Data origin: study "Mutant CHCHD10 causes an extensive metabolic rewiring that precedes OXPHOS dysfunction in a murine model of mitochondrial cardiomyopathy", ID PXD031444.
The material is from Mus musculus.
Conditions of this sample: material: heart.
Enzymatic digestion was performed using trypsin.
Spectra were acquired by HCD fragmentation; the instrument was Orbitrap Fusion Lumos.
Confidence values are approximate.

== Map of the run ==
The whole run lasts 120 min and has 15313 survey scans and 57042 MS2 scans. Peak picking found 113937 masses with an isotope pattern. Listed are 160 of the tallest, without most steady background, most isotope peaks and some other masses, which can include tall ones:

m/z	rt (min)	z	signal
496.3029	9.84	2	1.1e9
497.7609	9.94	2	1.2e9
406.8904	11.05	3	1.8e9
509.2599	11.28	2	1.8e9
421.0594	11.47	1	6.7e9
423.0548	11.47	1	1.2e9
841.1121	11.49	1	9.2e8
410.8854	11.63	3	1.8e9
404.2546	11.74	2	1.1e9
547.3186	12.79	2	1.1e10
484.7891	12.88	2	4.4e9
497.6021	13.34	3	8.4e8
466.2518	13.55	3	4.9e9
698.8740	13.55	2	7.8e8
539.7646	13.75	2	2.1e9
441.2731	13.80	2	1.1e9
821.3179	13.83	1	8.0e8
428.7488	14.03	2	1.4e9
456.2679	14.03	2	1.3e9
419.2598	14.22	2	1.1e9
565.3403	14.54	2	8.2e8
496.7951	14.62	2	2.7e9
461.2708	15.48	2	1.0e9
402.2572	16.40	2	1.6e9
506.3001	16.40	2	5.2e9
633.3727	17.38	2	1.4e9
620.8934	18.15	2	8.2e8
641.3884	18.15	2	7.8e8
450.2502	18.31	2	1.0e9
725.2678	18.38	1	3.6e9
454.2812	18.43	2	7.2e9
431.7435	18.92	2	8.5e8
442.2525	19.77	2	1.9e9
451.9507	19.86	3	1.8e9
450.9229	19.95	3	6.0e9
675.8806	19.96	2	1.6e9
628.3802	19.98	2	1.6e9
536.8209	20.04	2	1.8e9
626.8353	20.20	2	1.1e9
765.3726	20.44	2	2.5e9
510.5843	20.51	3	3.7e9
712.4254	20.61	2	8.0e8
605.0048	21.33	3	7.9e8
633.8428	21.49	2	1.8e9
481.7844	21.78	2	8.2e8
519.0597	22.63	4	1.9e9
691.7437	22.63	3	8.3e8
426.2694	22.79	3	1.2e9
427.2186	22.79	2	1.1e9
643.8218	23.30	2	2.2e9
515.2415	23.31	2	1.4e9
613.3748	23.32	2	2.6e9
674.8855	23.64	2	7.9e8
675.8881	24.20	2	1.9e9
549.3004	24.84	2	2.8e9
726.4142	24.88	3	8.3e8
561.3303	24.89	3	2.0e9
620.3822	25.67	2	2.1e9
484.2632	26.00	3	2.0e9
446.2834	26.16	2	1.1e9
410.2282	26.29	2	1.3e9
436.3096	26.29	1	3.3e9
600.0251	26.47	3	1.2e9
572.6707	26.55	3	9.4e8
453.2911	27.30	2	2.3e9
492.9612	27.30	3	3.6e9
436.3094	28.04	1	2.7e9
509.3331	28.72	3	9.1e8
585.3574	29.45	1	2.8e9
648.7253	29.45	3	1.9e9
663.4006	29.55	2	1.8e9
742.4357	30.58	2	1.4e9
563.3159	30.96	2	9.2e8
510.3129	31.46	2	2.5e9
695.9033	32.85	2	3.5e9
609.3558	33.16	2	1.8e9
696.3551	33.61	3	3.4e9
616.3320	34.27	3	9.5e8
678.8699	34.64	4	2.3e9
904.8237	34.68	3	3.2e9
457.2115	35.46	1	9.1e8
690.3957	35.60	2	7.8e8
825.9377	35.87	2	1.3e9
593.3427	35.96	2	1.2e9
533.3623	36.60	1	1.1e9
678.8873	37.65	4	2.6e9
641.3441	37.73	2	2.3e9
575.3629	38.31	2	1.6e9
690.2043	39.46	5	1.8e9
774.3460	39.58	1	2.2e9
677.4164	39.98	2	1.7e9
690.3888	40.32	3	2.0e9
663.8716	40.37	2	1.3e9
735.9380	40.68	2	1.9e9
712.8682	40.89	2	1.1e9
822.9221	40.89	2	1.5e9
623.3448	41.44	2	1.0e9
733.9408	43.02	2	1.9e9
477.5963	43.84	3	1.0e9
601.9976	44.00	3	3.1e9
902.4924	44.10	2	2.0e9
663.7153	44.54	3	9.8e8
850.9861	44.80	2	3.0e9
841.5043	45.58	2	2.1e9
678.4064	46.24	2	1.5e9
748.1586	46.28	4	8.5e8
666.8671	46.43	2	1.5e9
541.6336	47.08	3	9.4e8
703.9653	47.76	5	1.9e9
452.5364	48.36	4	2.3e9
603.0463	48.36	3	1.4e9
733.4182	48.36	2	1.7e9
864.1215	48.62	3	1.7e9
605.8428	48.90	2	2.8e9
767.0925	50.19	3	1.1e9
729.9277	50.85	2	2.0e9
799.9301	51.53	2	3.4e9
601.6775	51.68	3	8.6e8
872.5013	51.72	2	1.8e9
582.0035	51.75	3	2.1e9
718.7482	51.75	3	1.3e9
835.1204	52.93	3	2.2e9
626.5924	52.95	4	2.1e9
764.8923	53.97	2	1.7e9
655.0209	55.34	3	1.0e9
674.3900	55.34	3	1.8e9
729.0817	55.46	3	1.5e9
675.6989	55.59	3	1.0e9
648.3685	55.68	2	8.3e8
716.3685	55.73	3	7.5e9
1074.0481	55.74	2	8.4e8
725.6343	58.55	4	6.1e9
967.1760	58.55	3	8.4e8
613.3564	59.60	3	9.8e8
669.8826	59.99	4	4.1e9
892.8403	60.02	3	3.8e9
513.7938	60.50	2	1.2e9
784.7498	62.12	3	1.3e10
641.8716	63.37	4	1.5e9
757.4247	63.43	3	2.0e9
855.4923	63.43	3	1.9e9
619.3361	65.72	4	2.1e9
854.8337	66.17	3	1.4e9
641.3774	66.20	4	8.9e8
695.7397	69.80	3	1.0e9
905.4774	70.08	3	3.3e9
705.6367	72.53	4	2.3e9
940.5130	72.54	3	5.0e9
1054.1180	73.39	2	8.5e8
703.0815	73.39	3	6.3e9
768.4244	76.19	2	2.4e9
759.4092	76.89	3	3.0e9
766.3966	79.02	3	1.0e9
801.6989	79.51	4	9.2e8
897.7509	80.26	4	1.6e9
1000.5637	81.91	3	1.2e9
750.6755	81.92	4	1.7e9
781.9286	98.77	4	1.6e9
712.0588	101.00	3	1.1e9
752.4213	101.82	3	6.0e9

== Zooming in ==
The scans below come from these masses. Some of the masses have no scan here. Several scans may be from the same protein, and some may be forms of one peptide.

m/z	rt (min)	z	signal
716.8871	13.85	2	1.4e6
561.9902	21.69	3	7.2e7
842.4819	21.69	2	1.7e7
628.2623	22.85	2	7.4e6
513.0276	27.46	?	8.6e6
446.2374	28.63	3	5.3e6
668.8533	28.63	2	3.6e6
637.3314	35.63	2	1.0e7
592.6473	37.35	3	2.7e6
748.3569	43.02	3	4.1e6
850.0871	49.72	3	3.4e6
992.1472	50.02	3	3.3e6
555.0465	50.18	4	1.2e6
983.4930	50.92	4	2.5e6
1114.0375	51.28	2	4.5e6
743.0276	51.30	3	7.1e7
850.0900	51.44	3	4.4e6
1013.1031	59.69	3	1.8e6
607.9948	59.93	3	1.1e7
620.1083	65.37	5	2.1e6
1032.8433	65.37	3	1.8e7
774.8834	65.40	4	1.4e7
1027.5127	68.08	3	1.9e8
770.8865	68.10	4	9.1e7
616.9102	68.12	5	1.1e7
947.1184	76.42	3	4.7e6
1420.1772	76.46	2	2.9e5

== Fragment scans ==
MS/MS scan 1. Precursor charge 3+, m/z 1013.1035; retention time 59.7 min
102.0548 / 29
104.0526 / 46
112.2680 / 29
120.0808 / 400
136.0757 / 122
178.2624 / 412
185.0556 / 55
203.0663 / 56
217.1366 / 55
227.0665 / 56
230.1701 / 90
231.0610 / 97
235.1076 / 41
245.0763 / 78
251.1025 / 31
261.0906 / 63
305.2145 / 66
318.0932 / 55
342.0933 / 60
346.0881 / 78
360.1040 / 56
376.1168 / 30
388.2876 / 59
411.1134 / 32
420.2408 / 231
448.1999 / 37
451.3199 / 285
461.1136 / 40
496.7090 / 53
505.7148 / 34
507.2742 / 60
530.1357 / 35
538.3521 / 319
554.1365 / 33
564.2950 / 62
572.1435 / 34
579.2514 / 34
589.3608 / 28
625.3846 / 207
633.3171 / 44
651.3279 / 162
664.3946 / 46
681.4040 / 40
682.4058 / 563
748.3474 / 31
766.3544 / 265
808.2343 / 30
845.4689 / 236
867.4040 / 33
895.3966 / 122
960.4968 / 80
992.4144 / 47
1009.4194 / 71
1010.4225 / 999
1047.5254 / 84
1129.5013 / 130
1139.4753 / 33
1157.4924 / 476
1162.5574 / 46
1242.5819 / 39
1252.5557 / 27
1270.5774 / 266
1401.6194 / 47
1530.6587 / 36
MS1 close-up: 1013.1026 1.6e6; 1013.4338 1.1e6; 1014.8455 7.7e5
Peptide candidates:
- [+304.2071]-DSGSDEDFLMEDDDDSDYGSSK[+304.2071] | secure
Protein: Nuclear ubiquitous casein and cyclin-dependent kinase substrate 1 (Nucks1, Q80XU3)
Fragment ions: 1010.4225 [b7] | 682.4058 [y4] | 1157.4924 [b8] | 120.0808 [immonium F] | 538.3521 [y2] | 451.3199 [y1] | 1270.5774 [b9] | 766.3544 [b5] | 845.4689 [y5] | 420.2408 [b1] | 625.3846 [y3] | 651.3279 [b4] | 1129.5013 [a8] | 136.0757 [immonium Y] | 895.3966 [b6] | 231.0610 [int. DD] | 1047.5254 [y7] | 960.4968 [y6] | 346.0881 [int. DDD] | 245.0763 [int. DE] | 305.2145 [cleaved tag] | 261.0906 [int. ME] | 564.2950 [b3] | 342.0933 [int. DED-18] | 507.2742 [b2] | 360.1040 [int. DED] | 227.0665 [int. DE-18] | 203.0663 [int. SD] | 318.0932 [int. DDS] | 185.0556 [int. SD-18] | 1401.6194 [b10] | 992.4144 [b7-18] | 664.3946 [y4-18] | 1162.5574 [y8] | 104.0526 [immonium M] | 633.3171 [b4-18] | 461.1136 [int. DDDD] | 1242.5819 [a9] | 1530.6587 [b11] | 867.4040 [a6] | 1139.4753 [b8-18] | 748.3474 [b5-18] | 376.1168 [int. MED] | 102.0548 [immonium E] | 1252.5557 [b9-18]

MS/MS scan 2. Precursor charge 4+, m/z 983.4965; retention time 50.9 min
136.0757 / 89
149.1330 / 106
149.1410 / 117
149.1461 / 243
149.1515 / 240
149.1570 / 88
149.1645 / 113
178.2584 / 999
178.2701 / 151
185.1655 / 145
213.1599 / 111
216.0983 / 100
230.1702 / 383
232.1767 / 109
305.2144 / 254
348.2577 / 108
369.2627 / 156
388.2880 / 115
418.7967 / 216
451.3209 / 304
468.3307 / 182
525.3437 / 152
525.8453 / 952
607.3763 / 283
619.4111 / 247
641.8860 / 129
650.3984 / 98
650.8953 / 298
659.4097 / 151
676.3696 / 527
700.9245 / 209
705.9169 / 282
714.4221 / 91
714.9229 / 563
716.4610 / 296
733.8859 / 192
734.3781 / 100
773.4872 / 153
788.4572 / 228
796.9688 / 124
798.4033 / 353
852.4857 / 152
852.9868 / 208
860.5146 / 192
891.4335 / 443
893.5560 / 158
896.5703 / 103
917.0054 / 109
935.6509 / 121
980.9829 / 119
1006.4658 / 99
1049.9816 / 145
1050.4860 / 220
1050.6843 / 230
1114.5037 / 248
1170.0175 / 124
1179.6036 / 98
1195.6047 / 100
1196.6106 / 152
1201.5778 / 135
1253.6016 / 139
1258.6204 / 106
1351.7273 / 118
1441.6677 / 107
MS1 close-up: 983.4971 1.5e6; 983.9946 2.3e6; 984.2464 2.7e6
Peptide candidates:
- [+304.2071]-K[+304.2071]VVDYSQFQESDDADEDYGRDSGPPAK[+304.2071] | secure
Protein: Nuclear ubiquitous casein and cyclin-dependent kinase substrate 1 (Nucks1, Q80XU3)
Fragment ions: 525.8453 [b4^2] | 714.9229 [b7^2] | 676.3696 [y10^2] | 891.4335 [y14^2] | 798.4033 [y12^2] | 451.3209 [y1] | 650.8953 [b6^2] | 716.4610 [y4] | 607.3763 [b5^2] | 705.9169 [b7-18^2] | 305.2144 [cleaved tag] | 1114.5037 [y18^2] | 619.4111 [y3] | 1050.6843 [b4] | 788.4572 [b8^2] | 1050.4860 [y17^2 iso1] | 418.7967 [b2^2] | 852.9868 [b9^2 iso1] | 860.5146 [y6] | 733.8859 [y11^2] | 468.3307 [b3^2] | 369.2627 [b1^2] | 773.4872 [y5] | 852.4857 [b9^2] | 1049.9816 [y17^2] | 641.8860 [b6-18^2] | 1170.0175 [y19-17^2] | 935.6509 [b3] | 1351.7273 [y10] | 917.0054 [b10^2] | 216.0983 [int. SQ] | 1006.4658 [y16^2] | 136.0757 [immonium Y]

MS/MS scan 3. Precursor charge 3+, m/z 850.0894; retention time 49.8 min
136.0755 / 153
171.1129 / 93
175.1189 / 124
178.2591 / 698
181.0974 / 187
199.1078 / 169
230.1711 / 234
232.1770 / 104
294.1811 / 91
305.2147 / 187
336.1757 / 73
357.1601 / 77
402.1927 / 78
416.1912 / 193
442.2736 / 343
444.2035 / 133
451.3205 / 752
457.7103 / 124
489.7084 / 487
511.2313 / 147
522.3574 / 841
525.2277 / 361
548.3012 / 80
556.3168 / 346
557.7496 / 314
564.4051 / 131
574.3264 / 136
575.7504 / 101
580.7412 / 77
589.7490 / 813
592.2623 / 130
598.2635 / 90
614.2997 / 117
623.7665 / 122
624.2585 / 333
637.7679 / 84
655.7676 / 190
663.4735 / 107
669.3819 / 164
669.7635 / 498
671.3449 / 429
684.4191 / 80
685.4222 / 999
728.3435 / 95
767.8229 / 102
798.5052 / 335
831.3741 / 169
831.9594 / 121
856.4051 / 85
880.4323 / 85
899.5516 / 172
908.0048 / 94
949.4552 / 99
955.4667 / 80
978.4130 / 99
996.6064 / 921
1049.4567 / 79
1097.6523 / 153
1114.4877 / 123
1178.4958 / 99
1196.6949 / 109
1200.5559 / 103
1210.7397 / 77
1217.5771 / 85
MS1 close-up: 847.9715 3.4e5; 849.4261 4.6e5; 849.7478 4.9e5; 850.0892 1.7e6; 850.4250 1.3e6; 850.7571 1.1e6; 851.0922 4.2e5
Peptide candidates:
- [+304.2071]-HNN[+0.9840]C[+57.0215]M[+15.9949]AEC[+57.0215]LTPTIYAK[+304.2071] | probable
Protein: Creatine kinase S-type, mitochondrial (Ckmt2, Q6P8J7)
Fragment ions: 685.4222 [y3] | 996.6064 [y6] | 522.3574 [y2] | 589.7490 [b7^2] | 451.3205 [y1] | 669.7635 [b8^2] | 489.7084 [b5^2] | 671.3449 [b3] | 525.2277 [b6^2] | 556.3168 [b2] | 442.2736 [b1] | 798.5052 [y4] | 416.1912 [b4^2] | 305.2147 [cleaved tag] | 181.0974 [int. TP-18] | 899.5516 [y5] | 199.1078 [int. TP] | 831.3741 [b4] | 1097.6523 [y7] | 136.0755 [immonium Y] | 1114.4877 [b7-64] | 767.8229 [b10-18^2] | 978.4130 [b5] | 1178.4958 [b7] | 171.1129 [int. TP-28] | 1049.4567 [b6] | 1210.7397 [y8] | 580.7412 [b7-18^2] | 336.1757 [b3^2]

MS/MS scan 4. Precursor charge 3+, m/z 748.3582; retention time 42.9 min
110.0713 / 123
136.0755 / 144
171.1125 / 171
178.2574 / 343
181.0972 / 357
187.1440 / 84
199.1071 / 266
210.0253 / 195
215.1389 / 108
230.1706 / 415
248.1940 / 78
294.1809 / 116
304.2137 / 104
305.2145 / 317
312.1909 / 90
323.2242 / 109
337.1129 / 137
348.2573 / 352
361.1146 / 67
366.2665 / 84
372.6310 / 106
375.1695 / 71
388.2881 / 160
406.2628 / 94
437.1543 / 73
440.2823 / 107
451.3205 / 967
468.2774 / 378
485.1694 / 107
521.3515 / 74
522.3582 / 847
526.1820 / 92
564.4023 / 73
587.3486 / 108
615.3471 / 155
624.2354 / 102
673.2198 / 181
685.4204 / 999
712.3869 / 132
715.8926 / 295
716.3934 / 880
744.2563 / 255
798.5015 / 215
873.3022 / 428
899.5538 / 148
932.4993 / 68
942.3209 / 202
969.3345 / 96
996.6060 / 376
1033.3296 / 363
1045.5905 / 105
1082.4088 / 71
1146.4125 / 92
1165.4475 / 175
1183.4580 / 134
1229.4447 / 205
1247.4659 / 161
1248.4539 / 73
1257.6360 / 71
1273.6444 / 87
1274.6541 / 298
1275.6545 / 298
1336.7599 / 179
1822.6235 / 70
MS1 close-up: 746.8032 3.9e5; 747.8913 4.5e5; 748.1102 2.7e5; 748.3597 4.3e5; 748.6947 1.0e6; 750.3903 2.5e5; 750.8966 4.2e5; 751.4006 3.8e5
Against scan 3, this peptide measures about 305.19 Da lighter. Shared peaks include scan 3's y1, y2, y3, y4, y5 and y6. Shifted by that mass, divided by the ion's charge: that scan's b4 to 526.1820, b5 to 673.2198, b5^2 to 337.1129, b6 to 744.2563, b6^2 to 372.6310.
Peptide candidates:
- HNNC[+57.0215]M[+15.9949]AEC[+57.0215]LTPTIYAK[+304.2071] | secure
Protein: Creatine kinase S-type, mitochondrial (Ckmt2, Q6P8J7)
Fragment ions: 685.4204 [y3] | 451.3205 [y1] | 522.3582 [y2] | 873.3022 [b7] | 996.6060 [y6] | 1033.3296 [b8] | 181.0972 [int. TP-18] | 305.2145 [cleaved tag] | 199.1071 [int. TP] | 744.2563 [b6] | 798.5015 [y4] | 1229.4447 [b10-18] | 673.2198 [b5] | 171.1125 [int. TP-28] | 1247.4659 [b10] | 899.5538 [y5] | 136.0755 [immonium Y] | 337.1129 [b5^2] | 1183.4580 [b10-64] | 110.0713 [immonium H] | 294.1809 [int. LTP-18] | 215.1389 [int. LT] | 372.6310 [b6^2] | 624.2354 [b10^2] | 969.3345 [b8-64] | 526.1820 [b4] | 1146.4125 [b9] | 312.1909 [int. LTP] | 187.1440 [int. LT-28] | 437.1543 [b7^2] | 375.1695 [int. C[+57.0215]LT] | 1082.4088 [b9-64]

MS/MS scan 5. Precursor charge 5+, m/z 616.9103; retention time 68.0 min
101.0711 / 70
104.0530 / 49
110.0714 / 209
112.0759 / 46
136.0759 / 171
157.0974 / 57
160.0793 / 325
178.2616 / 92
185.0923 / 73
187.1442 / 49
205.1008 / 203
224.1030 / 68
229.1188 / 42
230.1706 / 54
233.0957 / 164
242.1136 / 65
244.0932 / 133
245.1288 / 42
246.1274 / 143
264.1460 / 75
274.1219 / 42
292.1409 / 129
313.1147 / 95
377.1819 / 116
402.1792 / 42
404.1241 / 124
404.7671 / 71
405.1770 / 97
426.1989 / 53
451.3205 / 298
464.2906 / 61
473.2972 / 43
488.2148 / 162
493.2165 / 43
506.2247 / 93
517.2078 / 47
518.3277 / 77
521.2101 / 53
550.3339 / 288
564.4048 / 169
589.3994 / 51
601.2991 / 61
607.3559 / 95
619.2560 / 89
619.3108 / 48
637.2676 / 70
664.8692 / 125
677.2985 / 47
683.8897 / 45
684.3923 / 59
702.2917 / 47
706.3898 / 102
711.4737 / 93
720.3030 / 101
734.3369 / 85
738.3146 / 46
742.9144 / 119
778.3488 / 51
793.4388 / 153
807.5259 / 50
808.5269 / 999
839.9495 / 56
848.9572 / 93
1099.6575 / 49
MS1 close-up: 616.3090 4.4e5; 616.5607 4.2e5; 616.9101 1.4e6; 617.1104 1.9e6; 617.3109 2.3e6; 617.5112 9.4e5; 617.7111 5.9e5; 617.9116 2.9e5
Peptide candidates:
- MTPSGYTLDQC[+57.0215]IQTGVDNPGHPFIK[+304.2071] | secure
Protein: Creatine kinase S-type, mitochondrial (Ckmt2, Q6P8J7)
Fragment ions: 808.5269 [y4] | 451.3205 [y1] | 550.3339 [y7^2] | 110.0714 [immonium H] | 205.1008 [a2] | 136.0759 [immonium Y] | 564.4048 [y2] | 233.0957 [b2] | 793.4388 [y12^2] | 246.1274 [int. C[+57.0215]I-28] | 244.0932 [int. DQ] | 292.1409 [int. PGH] | 664.8692 [y9^2] | 404.1241 [int. DQC[+57.0215]] | 742.9144 [y11^2] | 720.3030 [b7-18] | 405.1770 [int. PSGY] | 607.3559 [y8^2] | 848.9572 [y13-17^2] | 711.4737 [y3] | 506.2247 [int. PSGYT] | 619.2560 [b6-18] | 185.0923 [int. PS] | 404.7671 [y4^2] | 637.2676 [b6] | 101.0711 [immonium Q] | 224.1030 [int. PSG-18] | 242.1136 [int. PSG] | 157.0974 [int. GV] | 426.1989 [int. VDNP] | 1099.6575 [y7] | 104.0530 [immonium M] | 619.3108 [int. PSGYTL] | 517.2078 [int. LDQC[+57.0215]] | 738.3146 [b7] | 473.2972 [y5^2] | 229.1188 [int. LD] | 274.1219 [int. C[+57.0215]I] | 402.1792 [int. QC[+57.0215]I] | 245.1288 [int. PF]

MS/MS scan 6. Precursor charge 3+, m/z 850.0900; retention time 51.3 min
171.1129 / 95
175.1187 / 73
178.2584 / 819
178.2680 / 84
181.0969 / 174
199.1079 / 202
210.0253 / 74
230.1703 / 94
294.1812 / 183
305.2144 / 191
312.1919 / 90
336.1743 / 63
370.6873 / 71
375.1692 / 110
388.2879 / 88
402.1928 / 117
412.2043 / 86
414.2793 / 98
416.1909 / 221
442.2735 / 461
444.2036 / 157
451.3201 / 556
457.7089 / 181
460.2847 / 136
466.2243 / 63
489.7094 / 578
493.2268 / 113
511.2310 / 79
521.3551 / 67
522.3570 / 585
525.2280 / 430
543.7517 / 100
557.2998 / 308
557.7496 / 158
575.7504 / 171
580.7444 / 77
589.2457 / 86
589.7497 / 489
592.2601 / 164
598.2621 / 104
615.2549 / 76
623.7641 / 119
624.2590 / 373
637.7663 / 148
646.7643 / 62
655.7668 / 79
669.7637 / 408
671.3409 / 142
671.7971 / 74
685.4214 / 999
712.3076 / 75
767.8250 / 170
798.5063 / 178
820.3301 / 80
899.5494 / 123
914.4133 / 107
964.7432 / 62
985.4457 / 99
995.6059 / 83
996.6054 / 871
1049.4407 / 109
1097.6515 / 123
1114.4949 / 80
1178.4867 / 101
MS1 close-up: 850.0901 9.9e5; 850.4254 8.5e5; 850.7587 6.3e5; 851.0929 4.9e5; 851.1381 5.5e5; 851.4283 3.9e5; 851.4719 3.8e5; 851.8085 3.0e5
The same precursor as scan 3. A modification may sit on another residue here, which would move the fragments between the two sites. The peaks in common include that scan's b8^2, y1, y2, y3, y4, y5, y6 and y7.
Peptide candidates:
- [+304.2071]-HN[+0.9840]NC[+57.0215]M[+15.9949]AEC[+57.0215]LTPTIYAK[+304.2071] | probable
- [+304.2071]-HNN[+0.9840]C[+57.0215]M[+15.9949]AEC[+57.0215]LTPTIYAK[+304.2071] | outside chance
Localization is not certain.
Protein: Creatine kinase S-type, mitochondrial (Ckmt2, Q6P8J7)
Fragment ions (top candidate): 685.4214 [y3] | 996.6054 [y6] | 522.3570 [y2] | 489.7094 [b5^2] | 451.3201 [y1] | 589.7497 [b7^2] | 442.2735 [b1] | 525.2280 [b6^2] | 669.7637 [b8^2] | 557.2998 [b2] | 416.1909 [b4^2] | 199.1079 [int. TP] | 305.2144 [cleaved tag] | 294.1812 [int. LTP-18] | 798.5063 [y4] | 181.0969 [int. TP-18] | 767.8250 [b10-18^2] | 671.3409 [b3] | 1097.6515 [y7] | 899.5494 [y5] | 375.1692 [int. C[+57.0215]LT] | 1049.4407 [b6] | 914.4133 [b5-64] | 1178.4867 [b7] | 985.4457 [b6-64] | 414.2793 [a1] | 171.1129 [int. TP-28] | 312.1919 [int. LTP] | 1114.4949 [b7-64] | 580.7444 [b7-18^2] | 336.1743 [b3^2]

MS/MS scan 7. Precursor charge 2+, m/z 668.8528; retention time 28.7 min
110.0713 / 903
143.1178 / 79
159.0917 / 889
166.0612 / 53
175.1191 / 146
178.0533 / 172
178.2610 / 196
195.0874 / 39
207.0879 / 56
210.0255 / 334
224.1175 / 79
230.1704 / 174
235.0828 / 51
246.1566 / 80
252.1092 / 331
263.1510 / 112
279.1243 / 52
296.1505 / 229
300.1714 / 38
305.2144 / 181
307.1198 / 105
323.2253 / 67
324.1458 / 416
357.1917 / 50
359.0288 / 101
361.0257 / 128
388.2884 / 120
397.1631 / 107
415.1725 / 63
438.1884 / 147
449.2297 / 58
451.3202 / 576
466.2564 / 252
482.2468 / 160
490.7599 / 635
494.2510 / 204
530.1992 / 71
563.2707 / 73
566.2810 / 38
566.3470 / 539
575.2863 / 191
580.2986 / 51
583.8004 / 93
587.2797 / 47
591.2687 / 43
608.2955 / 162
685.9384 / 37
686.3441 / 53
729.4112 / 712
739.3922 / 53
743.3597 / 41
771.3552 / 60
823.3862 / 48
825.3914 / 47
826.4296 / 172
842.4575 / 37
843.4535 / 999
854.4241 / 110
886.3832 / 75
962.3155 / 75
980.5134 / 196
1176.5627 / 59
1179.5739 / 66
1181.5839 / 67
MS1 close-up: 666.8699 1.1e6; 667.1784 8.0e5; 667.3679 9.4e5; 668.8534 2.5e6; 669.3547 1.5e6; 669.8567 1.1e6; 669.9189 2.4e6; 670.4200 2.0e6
Peptide candidates:
- GIWHNYDK[+304.2071] | secure
Protein: Creatine kinase S-type, mitochondrial (Ckmt2, Q6P8J7)
Fragment ions: 843.4535 [y4] | 110.0713 [immonium H] | 159.0917 [immonium W] | 729.4112 [y3] | 490.7599 [y5^2] | 451.3202 [y1] | 566.3470 [y2] | 324.1458 [int. WH] | 252.1092 [int. HN] | 466.2564 [a4] | 296.1505 [int. WH-28] | 494.2510 [b4] | 980.5134 [y5] | 575.2863 [y6-17^2] | 305.2144 [cleaved tag] | 826.4296 [y4-17] | 608.2955 [b5] | 482.2468 [y5-17^2] | 438.1884 [int. WHN] | 583.8004 [y6^2] | 143.1178 [a2] | 886.3832 [b7] | 530.1992 [int. HNYD] | 415.1725 [int. HNY] | 771.3552 [b6] | 580.2986 [a5] | 357.1917 [b3] | 591.2687 [b5-17] | 743.3597 [a6] | 300.1714 [int. IW]

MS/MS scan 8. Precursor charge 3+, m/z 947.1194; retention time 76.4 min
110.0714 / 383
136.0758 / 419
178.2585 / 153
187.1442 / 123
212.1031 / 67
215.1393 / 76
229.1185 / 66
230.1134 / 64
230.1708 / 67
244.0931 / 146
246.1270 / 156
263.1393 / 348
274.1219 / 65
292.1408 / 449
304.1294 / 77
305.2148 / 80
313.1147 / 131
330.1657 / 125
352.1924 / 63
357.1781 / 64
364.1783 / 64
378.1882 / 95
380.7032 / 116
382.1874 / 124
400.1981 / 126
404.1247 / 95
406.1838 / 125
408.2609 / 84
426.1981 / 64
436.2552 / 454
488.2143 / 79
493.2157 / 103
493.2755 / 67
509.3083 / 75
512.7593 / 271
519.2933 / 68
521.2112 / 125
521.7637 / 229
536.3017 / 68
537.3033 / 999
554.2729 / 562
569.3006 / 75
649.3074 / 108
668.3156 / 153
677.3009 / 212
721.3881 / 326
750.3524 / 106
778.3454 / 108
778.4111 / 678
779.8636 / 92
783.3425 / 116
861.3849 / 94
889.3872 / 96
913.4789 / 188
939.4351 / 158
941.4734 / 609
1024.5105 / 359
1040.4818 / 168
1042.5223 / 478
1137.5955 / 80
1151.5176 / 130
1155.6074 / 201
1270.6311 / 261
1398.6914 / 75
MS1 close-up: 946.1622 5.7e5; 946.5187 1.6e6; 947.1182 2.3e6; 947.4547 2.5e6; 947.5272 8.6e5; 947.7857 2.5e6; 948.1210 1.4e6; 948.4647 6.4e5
Peptide candidates:
- [+304.2071]-MTPSGYTLDQC[+57.0215]IQTGVDNPGHPF | secure
Protein: Creatine kinase S-type, mitochondrial (Ckmt2, Q6P8J7)
Fragment ions: 537.3033 [b2] | 778.4111 [b5] | 941.4734 [b6] | 554.2729 [y5] | 1042.5223 [b7] | 436.2552 [b1] | 292.1408 [int. PGH] | 136.0758 [immonium Y] | 110.0714 [immonium H] | 1024.5105 [b7-18] | 263.1393 [y2] | 721.3881 [b4] | 1270.6311 [b9] | 1155.6074 [b8] | 913.4789 [a6] | 1040.4818 [y10] | 939.4351 [y9] | 246.1270 [int. C[+57.0215]I-28] | 668.3156 [y6] | 244.0931 [int. DQ] | 1151.5176 [y11-17] | 400.1981 [y3] | 330.1657 [int. TLD] | 406.1838 [int. NPGH] | 382.1874 [y3-18] | 187.1442 [int. TL-28] | 783.3425 [y7] | 404.1247 [int. DQC[+57.0215]] | 408.2609 [a1] | 1137.5955 [b8-18] | 305.2148 [cleaved tag] | 215.1393 [int. TL] | 1398.6914 [b10] | 509.3083 [a2] | 519.2933 [b2-18] | 212.1031 [int. NP] | 229.1185 [int. LD] | 274.1219 [int. C[+57.0215]I] | 230.1134 [int. QT] | 357.1781 [int. LDQ] | 426.1981 [int. VDNP]

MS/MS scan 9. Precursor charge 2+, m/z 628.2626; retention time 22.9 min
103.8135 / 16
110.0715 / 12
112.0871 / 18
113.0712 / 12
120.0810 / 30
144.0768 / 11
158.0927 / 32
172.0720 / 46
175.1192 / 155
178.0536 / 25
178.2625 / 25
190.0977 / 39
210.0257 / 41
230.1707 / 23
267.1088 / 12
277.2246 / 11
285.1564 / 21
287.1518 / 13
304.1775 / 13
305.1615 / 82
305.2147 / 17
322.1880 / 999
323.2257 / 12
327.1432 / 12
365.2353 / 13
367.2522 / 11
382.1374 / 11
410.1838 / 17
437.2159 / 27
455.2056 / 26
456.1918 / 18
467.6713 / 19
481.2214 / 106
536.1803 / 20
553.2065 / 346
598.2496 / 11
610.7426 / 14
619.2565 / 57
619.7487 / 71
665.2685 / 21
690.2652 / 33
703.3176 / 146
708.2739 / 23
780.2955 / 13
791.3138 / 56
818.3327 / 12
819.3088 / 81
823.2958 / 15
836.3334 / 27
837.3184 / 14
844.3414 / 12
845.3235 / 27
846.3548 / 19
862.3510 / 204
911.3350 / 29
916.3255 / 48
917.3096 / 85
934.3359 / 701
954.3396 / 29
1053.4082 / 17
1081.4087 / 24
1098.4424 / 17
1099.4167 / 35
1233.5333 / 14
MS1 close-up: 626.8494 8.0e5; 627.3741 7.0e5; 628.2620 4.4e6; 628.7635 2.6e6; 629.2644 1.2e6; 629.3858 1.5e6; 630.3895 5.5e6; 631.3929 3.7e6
Peptide candidates: not identified

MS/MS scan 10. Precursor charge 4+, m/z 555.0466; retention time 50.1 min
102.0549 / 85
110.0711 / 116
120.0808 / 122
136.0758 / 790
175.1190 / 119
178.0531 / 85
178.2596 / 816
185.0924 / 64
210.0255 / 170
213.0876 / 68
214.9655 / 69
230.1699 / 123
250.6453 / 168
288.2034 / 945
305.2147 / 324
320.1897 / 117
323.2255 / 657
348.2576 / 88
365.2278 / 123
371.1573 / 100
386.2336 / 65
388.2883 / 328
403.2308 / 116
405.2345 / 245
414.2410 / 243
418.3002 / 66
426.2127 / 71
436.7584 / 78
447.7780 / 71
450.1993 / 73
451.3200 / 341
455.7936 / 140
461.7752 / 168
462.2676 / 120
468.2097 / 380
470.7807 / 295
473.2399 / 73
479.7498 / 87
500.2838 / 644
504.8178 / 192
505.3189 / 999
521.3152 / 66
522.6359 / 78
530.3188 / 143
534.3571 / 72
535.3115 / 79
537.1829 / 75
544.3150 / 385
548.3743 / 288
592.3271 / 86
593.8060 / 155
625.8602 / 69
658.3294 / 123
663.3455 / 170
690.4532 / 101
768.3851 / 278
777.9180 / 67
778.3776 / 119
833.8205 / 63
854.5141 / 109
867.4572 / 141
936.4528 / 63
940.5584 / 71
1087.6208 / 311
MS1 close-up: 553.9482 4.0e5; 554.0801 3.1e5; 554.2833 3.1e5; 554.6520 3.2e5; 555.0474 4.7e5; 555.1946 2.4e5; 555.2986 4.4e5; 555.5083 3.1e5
Peptide candidates:
- EQHK[+304.2071]LFPPSADYPDLR | secure
Protein: Creatine kinase S-type, mitochondrial (Ckmt2, Q6P8J7)
Fragment ions: 288.2034 [y2] | 136.0758 [immonium Y] | 500.2838 [y4] | 544.3150 [b6^2] | 468.2097 [int. PPSAD] | 305.2147 [cleaved tag] | 1087.6208 [b6] | 470.7807 [b5^2] | 405.2345 [b4-18^2] | 414.2410 [b4^2] | 663.3455 [y5] | 250.6453 [y4^2] | 461.7752 [b5-18^2] | 120.0808 [immonium F] | 462.2676 [b5-17^2] | 175.1190 [y1] | 778.3776 [y6] | 403.2308 [y3] | 110.0711 [immonium H] | 371.1573 [int. PSAD] | 102.0549 [a1] | 535.3115 [b6-18^2] | 940.5584 [b5] | 213.0876 [int. PD] | 777.9180 [b11^2] | 185.0924 [int. PS] | 936.4528 [y8]

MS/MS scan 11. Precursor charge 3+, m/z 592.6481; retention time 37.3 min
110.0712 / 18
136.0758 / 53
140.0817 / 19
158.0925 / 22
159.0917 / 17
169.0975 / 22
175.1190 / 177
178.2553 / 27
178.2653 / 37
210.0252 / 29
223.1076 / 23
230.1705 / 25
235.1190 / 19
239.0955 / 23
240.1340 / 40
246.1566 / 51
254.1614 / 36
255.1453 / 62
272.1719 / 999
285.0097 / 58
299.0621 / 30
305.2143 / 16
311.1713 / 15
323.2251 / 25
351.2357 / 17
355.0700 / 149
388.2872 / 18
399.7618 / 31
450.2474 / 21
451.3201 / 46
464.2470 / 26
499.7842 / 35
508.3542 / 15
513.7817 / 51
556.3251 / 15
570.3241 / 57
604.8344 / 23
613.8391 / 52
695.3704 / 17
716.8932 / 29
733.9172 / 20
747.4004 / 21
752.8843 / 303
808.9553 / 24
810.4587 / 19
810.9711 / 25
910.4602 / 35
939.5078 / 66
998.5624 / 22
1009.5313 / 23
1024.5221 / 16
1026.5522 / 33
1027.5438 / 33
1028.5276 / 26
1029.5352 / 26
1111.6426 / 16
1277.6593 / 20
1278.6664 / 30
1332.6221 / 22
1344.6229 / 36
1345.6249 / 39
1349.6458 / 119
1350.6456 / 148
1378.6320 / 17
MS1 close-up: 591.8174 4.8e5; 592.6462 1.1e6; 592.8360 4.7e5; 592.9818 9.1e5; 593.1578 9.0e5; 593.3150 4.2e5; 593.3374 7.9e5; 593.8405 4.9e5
Peptide candidates:
- [+304.2071]-SRESYVLSYDPR | secure
Protein: Endonuclease G, mitochondrial (Endog, O08600)
Fragment ions: 272.1719 [y2] | 752.8843 [b10^2] | 175.1190 [y1] | 255.1453 [y2-17] | 570.3241 [b7^2] | 136.0758 [immonium Y] | 613.8391 [b8^2] | 513.7817 [b6^2] | 254.1614 [y2-18] | 910.4602 [b5-17] | 1026.5522 [b6] | 464.2470 [b5^2] | 1009.5313 [b6-17] | 604.8344 [b8-18^2] | 998.5624 [a6] | 158.0925 [y1-17] | 747.4004 [b4-17] | 695.3704 [b9^2] | 305.2143 [cleaved tag]

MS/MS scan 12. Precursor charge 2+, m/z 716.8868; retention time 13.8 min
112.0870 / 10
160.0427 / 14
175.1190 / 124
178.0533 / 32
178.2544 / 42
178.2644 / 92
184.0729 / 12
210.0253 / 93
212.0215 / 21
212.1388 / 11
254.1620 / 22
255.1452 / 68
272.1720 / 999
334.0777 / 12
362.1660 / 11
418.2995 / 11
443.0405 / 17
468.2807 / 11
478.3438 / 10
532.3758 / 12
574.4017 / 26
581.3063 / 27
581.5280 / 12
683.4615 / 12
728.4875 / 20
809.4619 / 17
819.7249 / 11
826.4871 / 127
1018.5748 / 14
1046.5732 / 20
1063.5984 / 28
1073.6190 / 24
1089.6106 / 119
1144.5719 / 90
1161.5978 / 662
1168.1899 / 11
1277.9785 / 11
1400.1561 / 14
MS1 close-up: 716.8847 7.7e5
Peptide candidates:
- [+304.2071]-LRHN[+0.9840]GYDPR | probable
Protein: Creatine kinase S-type, mitochondrial (Ckmt2, Q6P8J7)
Fragment ions: 272.1720 [y2] | 1161.5978 [b7] | 826.4871 [b4] | 175.1190 [y1] | 1144.5719 [b7-17] | 255.1452 [y2-17] | 581.3063 [b7^2] | 574.4017 [b2] | 254.1620 [y2-18] | 1046.5732 [b6] | 809.4619 [b4-17] | 1018.5748 [a6] | 683.4615 [a3] | 418.2995 [b1] | 112.0870 [immonium R-17]

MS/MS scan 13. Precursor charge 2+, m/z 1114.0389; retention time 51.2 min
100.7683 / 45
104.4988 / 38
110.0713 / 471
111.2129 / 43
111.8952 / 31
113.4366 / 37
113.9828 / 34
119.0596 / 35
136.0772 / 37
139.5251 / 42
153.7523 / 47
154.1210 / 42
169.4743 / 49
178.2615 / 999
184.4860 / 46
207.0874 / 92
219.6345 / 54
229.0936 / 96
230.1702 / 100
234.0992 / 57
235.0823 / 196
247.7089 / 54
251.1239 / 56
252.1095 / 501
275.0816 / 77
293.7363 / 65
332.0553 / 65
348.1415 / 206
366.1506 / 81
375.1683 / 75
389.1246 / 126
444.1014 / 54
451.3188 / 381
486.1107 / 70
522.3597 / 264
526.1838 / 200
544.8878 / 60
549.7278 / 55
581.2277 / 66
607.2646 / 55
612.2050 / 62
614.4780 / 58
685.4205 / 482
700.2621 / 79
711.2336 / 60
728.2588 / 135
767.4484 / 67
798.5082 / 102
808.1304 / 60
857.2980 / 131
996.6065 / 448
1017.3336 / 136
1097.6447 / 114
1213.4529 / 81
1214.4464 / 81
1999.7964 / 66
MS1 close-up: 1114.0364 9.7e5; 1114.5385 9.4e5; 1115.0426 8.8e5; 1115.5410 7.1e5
Against scan 4, the neutral mass is about 15.99 Da lighter. Recurring here: scan 4's b4, y1, y2, y3, y4 and y6. Shifted by that mass: scan 4's b6 to 728.2588, b7 to 857.2980, b8 to 1017.3336.
Peptide candidates:
- HNNC[+57.0215]MAEC[+57.0215]LTPTIYAK[+304.2071] | secure
Protein: Creatine kinase S-type, mitochondrial (Ckmt2, Q6P8J7)
Fragment ions: 252.1095 [b2] | 685.4205 [y3] | 110.0713 [immonium H] | 996.6065 [y6] | 451.3188 [y1] | 522.3597 [y2] | 348.1415 [b3-18] | 526.1838 [b4] | 235.0823 [b2-17] | 1017.3336 [b8] | 728.2588 [b6] | 857.2980 [b7] | 389.1246 [int. NNC[+57.0215]] | 1097.6447 [y7] | 798.5082 [y4] | 229.0936 [int. NN] | 1214.4464 [b10-17] | 1213.4529 [b10-18] | 366.1506 [b3] | 700.2621 [a6] | 275.0816 [int. NC[+57.0215]] | 375.1683 [int. C[+57.0215]LT] | 711.2336 [b6-17] | 234.0992 [b2-18] | 136.0772 [immonium Y]

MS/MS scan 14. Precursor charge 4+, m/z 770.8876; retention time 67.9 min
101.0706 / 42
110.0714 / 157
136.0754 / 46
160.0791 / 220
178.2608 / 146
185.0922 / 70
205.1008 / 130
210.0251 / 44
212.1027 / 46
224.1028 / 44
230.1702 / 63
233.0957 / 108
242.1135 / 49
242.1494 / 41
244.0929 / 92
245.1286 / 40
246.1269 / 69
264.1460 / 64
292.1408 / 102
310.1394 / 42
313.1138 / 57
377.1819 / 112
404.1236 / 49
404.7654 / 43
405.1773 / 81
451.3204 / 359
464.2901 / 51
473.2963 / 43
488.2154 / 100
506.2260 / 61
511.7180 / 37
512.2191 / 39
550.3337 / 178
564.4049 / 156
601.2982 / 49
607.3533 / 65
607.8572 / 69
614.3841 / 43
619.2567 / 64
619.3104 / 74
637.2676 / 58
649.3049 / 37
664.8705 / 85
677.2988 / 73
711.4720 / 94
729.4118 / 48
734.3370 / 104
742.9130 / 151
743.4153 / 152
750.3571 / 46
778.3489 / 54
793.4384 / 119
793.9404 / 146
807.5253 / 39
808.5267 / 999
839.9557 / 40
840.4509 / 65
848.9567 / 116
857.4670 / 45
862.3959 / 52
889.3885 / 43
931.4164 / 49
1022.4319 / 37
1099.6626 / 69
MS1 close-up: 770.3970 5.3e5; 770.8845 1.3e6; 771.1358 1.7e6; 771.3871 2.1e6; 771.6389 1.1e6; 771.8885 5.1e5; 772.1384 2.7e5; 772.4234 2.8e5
Same neutral mass as scan 5, in a different charge state and at about the same time. Recurring here: scan 5's y4^2, y5^2, y7, y7^2, y8^2, y9^2, y11^2 and y12^2.
Peptide candidates:
- MTPSGYTLDQC[+57.0215]IQTGVDNPGHPFIK[+304.2071] | secure
Protein: Creatine kinase S-type, mitochondrial (Ckmt2, Q6P8J7)
Fragment ions: 808.5267 [y4] | 451.3204 [y1] | 550.3337 [y7^2] | 110.0714 [immonium H] | 564.4049 [y2] | 743.4153 [y11^2 iso1] | 742.9130 [y11^2] | 793.9404 [y12^2 iso1] | 205.1008 [a2] | 793.4384 [y12^2] | 848.9567 [y13-17^2] | 233.0957 [b2] | 292.1408 [int. PGH] | 711.4720 [y3] | 244.0929 [int. DQ] | 664.8705 [y9^2] | 405.1773 [int. PSGY] | 619.3104 [int. PSGYTL] | 185.0922 [int. PS] | 607.8572 [y8^2 iso1] | 1099.6626 [y7] | 607.3533 [y8^2] | 619.2567 [b6-18] | 506.2260 [int. PSGYT] | 637.2676 [b6] | 242.1135 [int. PSG] | 404.1236 [int. DQC[+57.0215]] | 136.0754 [immonium Y] | 212.1027 [int. NP] | 857.4670 [y13^2] | 224.1028 [int. PSG-18] | 404.7654 [y4^2] | 473.2963 [y5^2] | 101.0706 [immonium Q] | 242.1494 [int. IQ] | 245.1286 [int. PF]

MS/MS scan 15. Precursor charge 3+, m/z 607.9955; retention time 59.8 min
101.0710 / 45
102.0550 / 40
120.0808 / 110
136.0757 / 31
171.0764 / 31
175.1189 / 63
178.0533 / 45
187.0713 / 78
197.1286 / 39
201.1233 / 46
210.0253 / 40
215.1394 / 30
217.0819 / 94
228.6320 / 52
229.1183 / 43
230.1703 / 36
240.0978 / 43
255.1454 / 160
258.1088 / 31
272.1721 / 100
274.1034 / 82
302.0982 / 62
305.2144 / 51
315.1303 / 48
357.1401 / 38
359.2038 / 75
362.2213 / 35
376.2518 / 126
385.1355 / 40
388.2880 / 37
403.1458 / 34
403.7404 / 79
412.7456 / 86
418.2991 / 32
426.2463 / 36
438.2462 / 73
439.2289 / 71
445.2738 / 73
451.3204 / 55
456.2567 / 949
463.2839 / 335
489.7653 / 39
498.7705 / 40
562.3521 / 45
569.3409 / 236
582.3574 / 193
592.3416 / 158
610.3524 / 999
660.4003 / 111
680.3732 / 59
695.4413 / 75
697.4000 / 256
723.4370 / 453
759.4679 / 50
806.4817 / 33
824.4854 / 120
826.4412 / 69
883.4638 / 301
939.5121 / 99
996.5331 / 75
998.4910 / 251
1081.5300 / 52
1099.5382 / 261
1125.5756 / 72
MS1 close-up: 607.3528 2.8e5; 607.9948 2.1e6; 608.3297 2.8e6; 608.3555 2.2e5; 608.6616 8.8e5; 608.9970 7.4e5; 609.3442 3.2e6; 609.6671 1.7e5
Peptide candidates:
- [+304.2071]-ASFITDGEQLPSPR | secure
Protein: Alpha-methylacyl-CoA racemase (Amacr, O09174)
Fragment ions: 610.3524 [b3] | 456.2567 [y4] | 723.4370 [b4] | 463.2839 [b2] | 883.4638 [y8] | 1099.5382 [y10] | 697.4000 [y6] | 998.4910 [y9] | 569.3409 [y5] | 582.3574 [a3] | 255.1454 [y2-17] | 592.3416 [b3-18] | 376.2518 [b1] | 824.4854 [b5] | 120.0808 [immonium F] | 272.1721 [y2] | 939.5121 [b6] | 217.0819 [int. TD] | 274.1034 [int. TDG] | 187.0713 [int. GE] | 996.5331 [b7] | 695.4413 [a4] | 359.2038 [y3] | 438.2462 [y4-18] | 445.2738 [b2-18] | 1125.5756 [b8] | 439.2289 [y4-17] | 826.4412 [y7] | 175.1189 [y1] | 302.0982 [int. DGE] | 680.3732 [y6-17] | 1081.5300 [y10-18] | 228.6320 [y4^2] | 305.2144 [cleaved tag] | 315.1303 [int. GEQ] | 101.0710 [immonium Q] | 240.0978 [int. EQ-18] | 102.0550 [immonium E] | 197.1286 [int. IT-18] | 403.1458 [int. TDGE] | 258.1088 [int. EQ] | 215.1394 [int. IT]

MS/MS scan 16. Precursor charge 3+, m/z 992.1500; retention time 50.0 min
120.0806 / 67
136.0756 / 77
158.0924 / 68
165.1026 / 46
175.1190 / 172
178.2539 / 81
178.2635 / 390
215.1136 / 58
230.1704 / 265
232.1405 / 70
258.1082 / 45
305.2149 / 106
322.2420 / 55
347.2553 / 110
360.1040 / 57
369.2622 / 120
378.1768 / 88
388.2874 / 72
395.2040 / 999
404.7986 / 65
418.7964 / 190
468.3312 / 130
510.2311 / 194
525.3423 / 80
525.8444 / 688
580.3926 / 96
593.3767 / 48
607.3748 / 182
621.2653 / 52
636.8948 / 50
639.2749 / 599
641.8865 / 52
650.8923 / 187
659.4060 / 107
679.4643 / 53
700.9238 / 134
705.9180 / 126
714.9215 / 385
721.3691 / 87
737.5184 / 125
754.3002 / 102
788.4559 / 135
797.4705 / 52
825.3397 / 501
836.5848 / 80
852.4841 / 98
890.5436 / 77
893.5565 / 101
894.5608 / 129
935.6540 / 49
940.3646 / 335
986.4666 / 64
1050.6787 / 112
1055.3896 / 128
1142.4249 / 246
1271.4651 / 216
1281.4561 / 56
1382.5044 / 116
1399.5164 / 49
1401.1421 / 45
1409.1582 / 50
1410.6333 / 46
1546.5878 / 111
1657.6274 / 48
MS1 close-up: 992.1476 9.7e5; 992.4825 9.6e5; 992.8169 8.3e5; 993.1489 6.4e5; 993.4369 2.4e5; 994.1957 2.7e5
Against scan 2, this peptide measures about 956.53 Da lighter. The peaks in common include that scan's b3^2, b4, b4^2, b5^2, b6^2, b7^2, b8^2 and b9^2. Moved by the same mass: that scan's y10 to 395.2040 (y3 here).
Peptide candidates:
- [+304.2071]-K[+304.2071]VVDYSQFQESDDADEDYGR | secure
Protein: Nuclear ubiquitous casein and cyclin-dependent kinase substrate 1 (Nucks1, Q80XU3)
Fragment ions: 395.2040 [y3] | 525.8444 [b4^2] | 639.2749 [y5] | 825.3397 [y7] | 714.9215 [b7^2] | 940.3646 [y8] | 1142.4249 [y10] | 1271.4651 [y11] | 510.2311 [y4] | 418.7964 [b2^2] | 650.8923 [b6^2] | 607.3748 [b5^2] | 175.1190 [y1] | 788.4559 [b8^2] | 468.3312 [b3^2] | 1055.3896 [y9] | 705.9180 [b7-18^2] | 737.5184 [b1] | 369.2622 [b1^2] | 1382.5044 [y12-17] | 1050.6787 [b4] | 1546.5878 [y13] | 305.2149 [cleaved tag] | 754.3002 [y6] | 852.4841 [b9^2] | 378.1768 [y3-17] | 836.5848 [b2] | 136.0756 [immonium Y] | 232.1405 [y2] | 158.0924 [y1-17] | 120.0806 [immonium F] | 986.4666 [precursor-17^3] | 215.1136 [y2-17] | 360.1040 [int. DED] | 641.8865 [b6-18^2] | 621.2653 [y5-18] | 935.6540 [b3] | 1399.5164 [y12] | 1657.6274 [y14-17] | 258.1082 [int. QE]

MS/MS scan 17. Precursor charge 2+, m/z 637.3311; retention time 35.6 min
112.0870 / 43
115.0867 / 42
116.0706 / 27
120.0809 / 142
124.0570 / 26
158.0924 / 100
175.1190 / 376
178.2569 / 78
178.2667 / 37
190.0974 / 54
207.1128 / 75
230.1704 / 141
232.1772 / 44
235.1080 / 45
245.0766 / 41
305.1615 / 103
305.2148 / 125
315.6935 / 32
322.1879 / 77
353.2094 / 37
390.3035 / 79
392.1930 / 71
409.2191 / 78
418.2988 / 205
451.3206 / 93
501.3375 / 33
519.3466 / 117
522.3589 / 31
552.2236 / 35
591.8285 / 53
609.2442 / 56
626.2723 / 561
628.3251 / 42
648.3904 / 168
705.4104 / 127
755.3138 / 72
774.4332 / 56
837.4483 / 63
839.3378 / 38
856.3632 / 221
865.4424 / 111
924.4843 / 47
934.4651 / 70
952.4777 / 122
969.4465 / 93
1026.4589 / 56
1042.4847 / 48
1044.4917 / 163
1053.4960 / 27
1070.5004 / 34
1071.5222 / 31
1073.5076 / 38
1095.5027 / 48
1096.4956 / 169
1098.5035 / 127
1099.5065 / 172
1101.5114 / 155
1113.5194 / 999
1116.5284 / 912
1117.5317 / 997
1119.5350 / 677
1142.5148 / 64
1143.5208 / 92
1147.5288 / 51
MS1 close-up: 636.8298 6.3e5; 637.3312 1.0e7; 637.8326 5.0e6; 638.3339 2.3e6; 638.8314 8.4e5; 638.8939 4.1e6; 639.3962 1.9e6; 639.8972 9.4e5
Peptide candidates:
- [+304.2071]-LTEGC[+57.0215]SFR | secure
Protein: Small ribosomal subunit protein eS27 (Rps27, Q6ZWU9) (or a close relative)
Fragment ions: 626.2723 [y5] | 175.1190 [y1] | 856.3632 [y7] | 418.2988 [b1] | 648.3904 [b3] | 120.0809 [immonium F] | 705.4104 [b4] | 305.2148 [cleaved tag] | 952.4777 [b6] | 519.3466 [b2] | 865.4424 [b5] | 305.1615 [y2-17] | 158.0924 [y1-17] | 390.3035 [a1] | 409.2191 [y3] | 322.1879 [y2] | 755.3138 [y6] | 392.1930 [y3-17] | 934.4651 [b6-18] | 837.4483 [a5] | 609.2442 [y5-17] | 924.4843 [a6] | 112.0870 [immonium R-17] | 628.3251 [precursor-18^2] | 839.3378 [y7-17] | 552.2236 [y4-17] | 501.3375 [b2-18]

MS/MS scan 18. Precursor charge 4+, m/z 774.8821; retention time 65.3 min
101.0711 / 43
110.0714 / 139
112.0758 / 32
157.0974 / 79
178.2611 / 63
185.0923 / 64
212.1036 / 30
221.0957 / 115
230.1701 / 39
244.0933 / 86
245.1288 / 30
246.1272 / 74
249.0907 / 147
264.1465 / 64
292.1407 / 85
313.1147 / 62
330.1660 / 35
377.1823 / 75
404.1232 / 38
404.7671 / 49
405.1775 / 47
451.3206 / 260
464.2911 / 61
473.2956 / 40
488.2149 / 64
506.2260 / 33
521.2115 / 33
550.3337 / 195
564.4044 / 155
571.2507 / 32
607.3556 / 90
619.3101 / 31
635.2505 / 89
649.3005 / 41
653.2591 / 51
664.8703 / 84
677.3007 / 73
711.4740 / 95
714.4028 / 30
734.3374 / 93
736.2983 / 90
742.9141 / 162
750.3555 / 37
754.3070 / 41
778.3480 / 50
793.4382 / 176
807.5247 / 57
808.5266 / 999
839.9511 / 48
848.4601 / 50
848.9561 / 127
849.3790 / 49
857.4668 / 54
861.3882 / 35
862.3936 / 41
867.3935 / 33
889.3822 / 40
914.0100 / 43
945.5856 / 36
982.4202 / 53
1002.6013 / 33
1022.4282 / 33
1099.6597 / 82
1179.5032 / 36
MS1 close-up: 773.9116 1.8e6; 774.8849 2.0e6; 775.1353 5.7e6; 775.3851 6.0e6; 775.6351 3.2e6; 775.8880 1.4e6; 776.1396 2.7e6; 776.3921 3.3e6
Against scan 14, this peptide measures about 15.98 Da heavier. Recurring here: that scan's y5^2, y7, y7^2, y8^2, y9^2, y11^2, y12^2 and y13^2. Shifted by that mass: that scan's b6 to 653.2591.
Peptide candidates:
- M[+15.9949]TPSGYTLDQC[+57.0215]IQTGVDNPGHPFIK[+304.2071] | secure
Protein: Creatine kinase S-type, mitochondrial (Ckmt2, Q6P8J7)
Fragment ions: 808.5266 [y4] | 451.3206 [y1] | 550.3337 [y7^2] | 793.4382 [y12^2] | 742.9141 [y11^2] | 564.4044 [y2] | 249.0907 [b2] | 110.0714 [immonium H] | 848.9561 [y13-17^2] | 221.0957 [a2] | 711.4740 [y3] | 607.3556 [y8^2] | 736.2983 [b7-18] | 635.2505 [b6-18] | 244.0933 [int. DQ] | 292.1407 [int. PGH] | 664.8703 [y9^2] | 1099.6597 [y7] | 157.0974 [int. GV] | 185.0923 [b2-64] | 857.4668 [y13^2] | 982.4202 [b9] | 653.2591 [b6] | 848.4601 [y13-18^2] | 849.3790 [b8-18] | 404.7671 [y4^2] | 405.1775 [int. PSGY] | 914.0100 [y14^2] | 101.0711 [immonium Q] | 754.3070 [b7] | 473.2956 [y5^2] | 404.1232 [int. DQC[+57.0215]] | 945.5856 [y5] | 330.1660 [int. TLD] | 1002.6013 [y6] | 506.2260 [int. PSGYT] | 867.3935 [b8] | 619.3101 [int. PSGYTL] | 714.4028 [y10^2] | 245.1288 [int. PF] | 212.1036 [int. NP]

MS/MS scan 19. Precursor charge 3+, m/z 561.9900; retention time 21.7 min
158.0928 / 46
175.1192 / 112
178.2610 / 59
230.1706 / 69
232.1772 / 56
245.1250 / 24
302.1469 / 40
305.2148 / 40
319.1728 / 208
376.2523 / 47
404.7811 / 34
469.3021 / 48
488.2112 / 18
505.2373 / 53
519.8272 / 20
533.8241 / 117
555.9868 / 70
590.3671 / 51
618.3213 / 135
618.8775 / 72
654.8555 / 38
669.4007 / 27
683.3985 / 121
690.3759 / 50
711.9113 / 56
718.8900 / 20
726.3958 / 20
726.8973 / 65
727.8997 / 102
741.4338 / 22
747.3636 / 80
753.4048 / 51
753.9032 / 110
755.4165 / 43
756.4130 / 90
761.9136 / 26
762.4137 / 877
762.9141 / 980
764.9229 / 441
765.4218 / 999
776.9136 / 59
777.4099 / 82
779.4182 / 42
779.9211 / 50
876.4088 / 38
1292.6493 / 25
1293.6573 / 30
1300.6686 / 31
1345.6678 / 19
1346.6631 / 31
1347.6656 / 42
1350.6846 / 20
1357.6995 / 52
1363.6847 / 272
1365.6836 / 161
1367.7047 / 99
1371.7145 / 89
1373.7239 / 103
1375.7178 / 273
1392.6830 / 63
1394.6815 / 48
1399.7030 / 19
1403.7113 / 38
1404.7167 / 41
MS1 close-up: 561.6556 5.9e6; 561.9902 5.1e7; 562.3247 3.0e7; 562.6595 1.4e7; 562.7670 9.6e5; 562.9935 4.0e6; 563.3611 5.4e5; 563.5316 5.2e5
Peptide candidates:
- [+304.2071]-AK[+304.2071]EELGEGSR | secure
Protein: Trimeric intracellular cation channel type A (Tmem38a, Q3TMP8)
Fragment ions: 319.1728 [y3] | 618.3213 [y6] | 683.3985 [b7^2] | 533.8241 [b4^2] | 175.1192 [y1] | 747.3636 [y7] | 618.8775 [b6^2] | 555.9868 [precursor-18^3] | 711.9113 [b8^2] | 505.2373 [y5] | 590.3671 [b5^2] | 469.3021 [b3^2] | 376.2523 [b1] | 158.0928 [y1-17] | 302.1469 [y3-17] | 305.2148 [cleaved tag] | 876.4088 [y8] | 654.8555 [y9^2] | 404.7811 [b2^2] | 245.1250 [y2-17] | 488.2112 [y5-17]

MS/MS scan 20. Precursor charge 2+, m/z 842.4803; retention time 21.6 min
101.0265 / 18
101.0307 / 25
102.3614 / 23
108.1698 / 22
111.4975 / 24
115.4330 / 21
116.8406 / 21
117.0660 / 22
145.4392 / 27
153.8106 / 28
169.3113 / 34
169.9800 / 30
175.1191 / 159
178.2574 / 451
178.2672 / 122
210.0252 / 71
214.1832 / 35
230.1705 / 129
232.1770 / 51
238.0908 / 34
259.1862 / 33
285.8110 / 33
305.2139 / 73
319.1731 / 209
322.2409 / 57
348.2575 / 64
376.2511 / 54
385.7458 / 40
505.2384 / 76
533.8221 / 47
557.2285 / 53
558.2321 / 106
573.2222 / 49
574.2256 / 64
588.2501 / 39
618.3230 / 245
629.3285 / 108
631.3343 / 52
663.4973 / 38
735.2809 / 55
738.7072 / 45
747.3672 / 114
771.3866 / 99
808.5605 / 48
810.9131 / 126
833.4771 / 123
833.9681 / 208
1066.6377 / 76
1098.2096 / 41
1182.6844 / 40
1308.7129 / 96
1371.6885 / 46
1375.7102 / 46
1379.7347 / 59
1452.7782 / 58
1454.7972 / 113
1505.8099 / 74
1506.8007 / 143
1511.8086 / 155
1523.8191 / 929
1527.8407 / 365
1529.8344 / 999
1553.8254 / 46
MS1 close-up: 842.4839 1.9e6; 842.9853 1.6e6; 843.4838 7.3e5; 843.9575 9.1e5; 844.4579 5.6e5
The same neutral mass as scan 19, in a different charge state and at about the same time. Recurring here: scan 19's b1, y1, y3, y5, y6 and y7.
Peptide candidates:
- [+304.2071]-AK[+304.2071]EELGEGSR | secure
Protein: Trimeric intracellular cation channel type A (Tmem38a, Q3TMP8)
Fragment ions: 618.3230 [y6] | 319.1731 [y3] | 833.9681 [precursor-17^2] | 175.1191 [y1] | 833.4771 [precursor-18^2] | 747.3672 [y7] | 1308.7129 [y9] | 1066.6377 [b4] | 505.2384 [y5] | 305.2139 [cleaved tag] | 348.2575 [a1] | 376.2511 [b1] | 808.5605 [b2]

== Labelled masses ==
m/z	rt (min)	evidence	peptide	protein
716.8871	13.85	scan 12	[+304.2071]-LRHN[+0.9840]GYDPR	Ckmt2
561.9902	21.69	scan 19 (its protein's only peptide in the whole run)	[+304.2071]-AK[+304.2071]EELGEGSR	Tmem38a (rests on one peptide)
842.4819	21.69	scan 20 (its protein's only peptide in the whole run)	[+304.2071]-AK[+304.2071]EELGEGSR	Tmem38a (rests on one peptide)
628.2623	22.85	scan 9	unknown	-
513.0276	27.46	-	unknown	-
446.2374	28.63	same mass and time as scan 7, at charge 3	GIWHNYDK[+304.2071]	Ckmt2
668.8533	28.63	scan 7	GIWHNYDK[+304.2071]	Ckmt2
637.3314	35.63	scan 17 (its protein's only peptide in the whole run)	[+304.2071]-LTEGC[+57.0215]SFR	Rps27 (or a close relative) (rests on one peptide)
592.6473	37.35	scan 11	[+304.2071]-SRESYVLSYDPR	Endog
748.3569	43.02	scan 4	HNNC[+57.0215]M[+15.9949]AEC[+57.0215]LTPTIYAK[+304.2071]	Ckmt2
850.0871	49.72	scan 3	[+304.2071]-HNN[+0.9840]C[+57.0215]M[+15.9949]AEC[+57.0215]LTPTIYAK[+304.2071]	Ckmt2
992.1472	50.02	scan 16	[+304.2071]-K[+304.2071]VVDYSQFQESDDADEDYGR	Nucks1
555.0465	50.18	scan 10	EQHK[+304.2071]LFPPSADYPDLR	Ckmt2
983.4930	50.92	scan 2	[+304.2071]-K[+304.2071]VVDYSQFQESDDADEDYGRDSGPPAK[+304.2071]	Nucks1
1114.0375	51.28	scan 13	HNNC[+57.0215]MAEC[+57.0215]LTPTIYAK[+304.2071]	Ckmt2
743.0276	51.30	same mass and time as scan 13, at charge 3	HNNC[+57.0215]MAEC[+57.0215]LTPTIYAK[+304.2071]	Ckmt2
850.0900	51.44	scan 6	[+304.2071]-HN[+0.9840]NC[+57.0215]M[+15.9949]AEC[+57.0215]LTPTIYAK[+304.2071] (site uncertain)	Ckmt2
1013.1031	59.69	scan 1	[+304.2071]-DSGSDEDFLMEDDDDSDYGSSK[+304.2071]	Nucks1
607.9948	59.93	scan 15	[+304.2071]-ASFITDGEQLPSPR	Amacr
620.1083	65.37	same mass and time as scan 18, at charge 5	M[+15.9949]TPSGYTLDQC[+57.0215]IQTGVDNPGHPFIK[+304.2071]	Ckmt2
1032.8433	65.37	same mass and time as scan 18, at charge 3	M[+15.9949]TPSGYTLDQC[+57.0215]IQTGVDNPGHPFIK[+304.2071]	Ckmt2
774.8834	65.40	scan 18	M[+15.9949]TPSGYTLDQC[+57.0215]IQTGVDNPGHPFIK[+304.2071]	Ckmt2
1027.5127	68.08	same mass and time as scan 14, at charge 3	MTPSGYTLDQC[+57.0215]IQTGVDNPGHPFIK[+304.2071]	Ckmt2
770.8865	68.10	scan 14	MTPSGYTLDQC[+57.0215]IQTGVDNPGHPFIK[+304.2071]	Ckmt2
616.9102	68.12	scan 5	MTPSGYTLDQC[+57.0215]IQTGVDNPGHPFIK[+304.2071]	Ckmt2
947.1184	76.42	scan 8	[+304.2071]-MTPSGYTLDQC[+57.0215]IQTGVDNPGHPF	Ckmt2
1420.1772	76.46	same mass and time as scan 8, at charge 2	[+304.2071]-MTPSGYTLDQC[+57.0215]IQTGVDNPGHPF	Ckmt2

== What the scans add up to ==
- Scans 1, 2 and 16: 3 peptides of Nuclear ubiquitous casein and cyclin-dependent kinase substrate 1 (Nucks1, Q80XU3). These scans cover residues 9-35 and 129-150 of its 234 residues.
- Scans 3, 4, 5, 6, 7, 8, 10, 12, 13, 14 and 18: 6 peptides of Creatine kinase S-type, mitochondrial (Ckmt2, Q6P8J7). These scans cover residues 43-58, 60-75, 80-104, 129-137 and 250-257 of its 419 residues.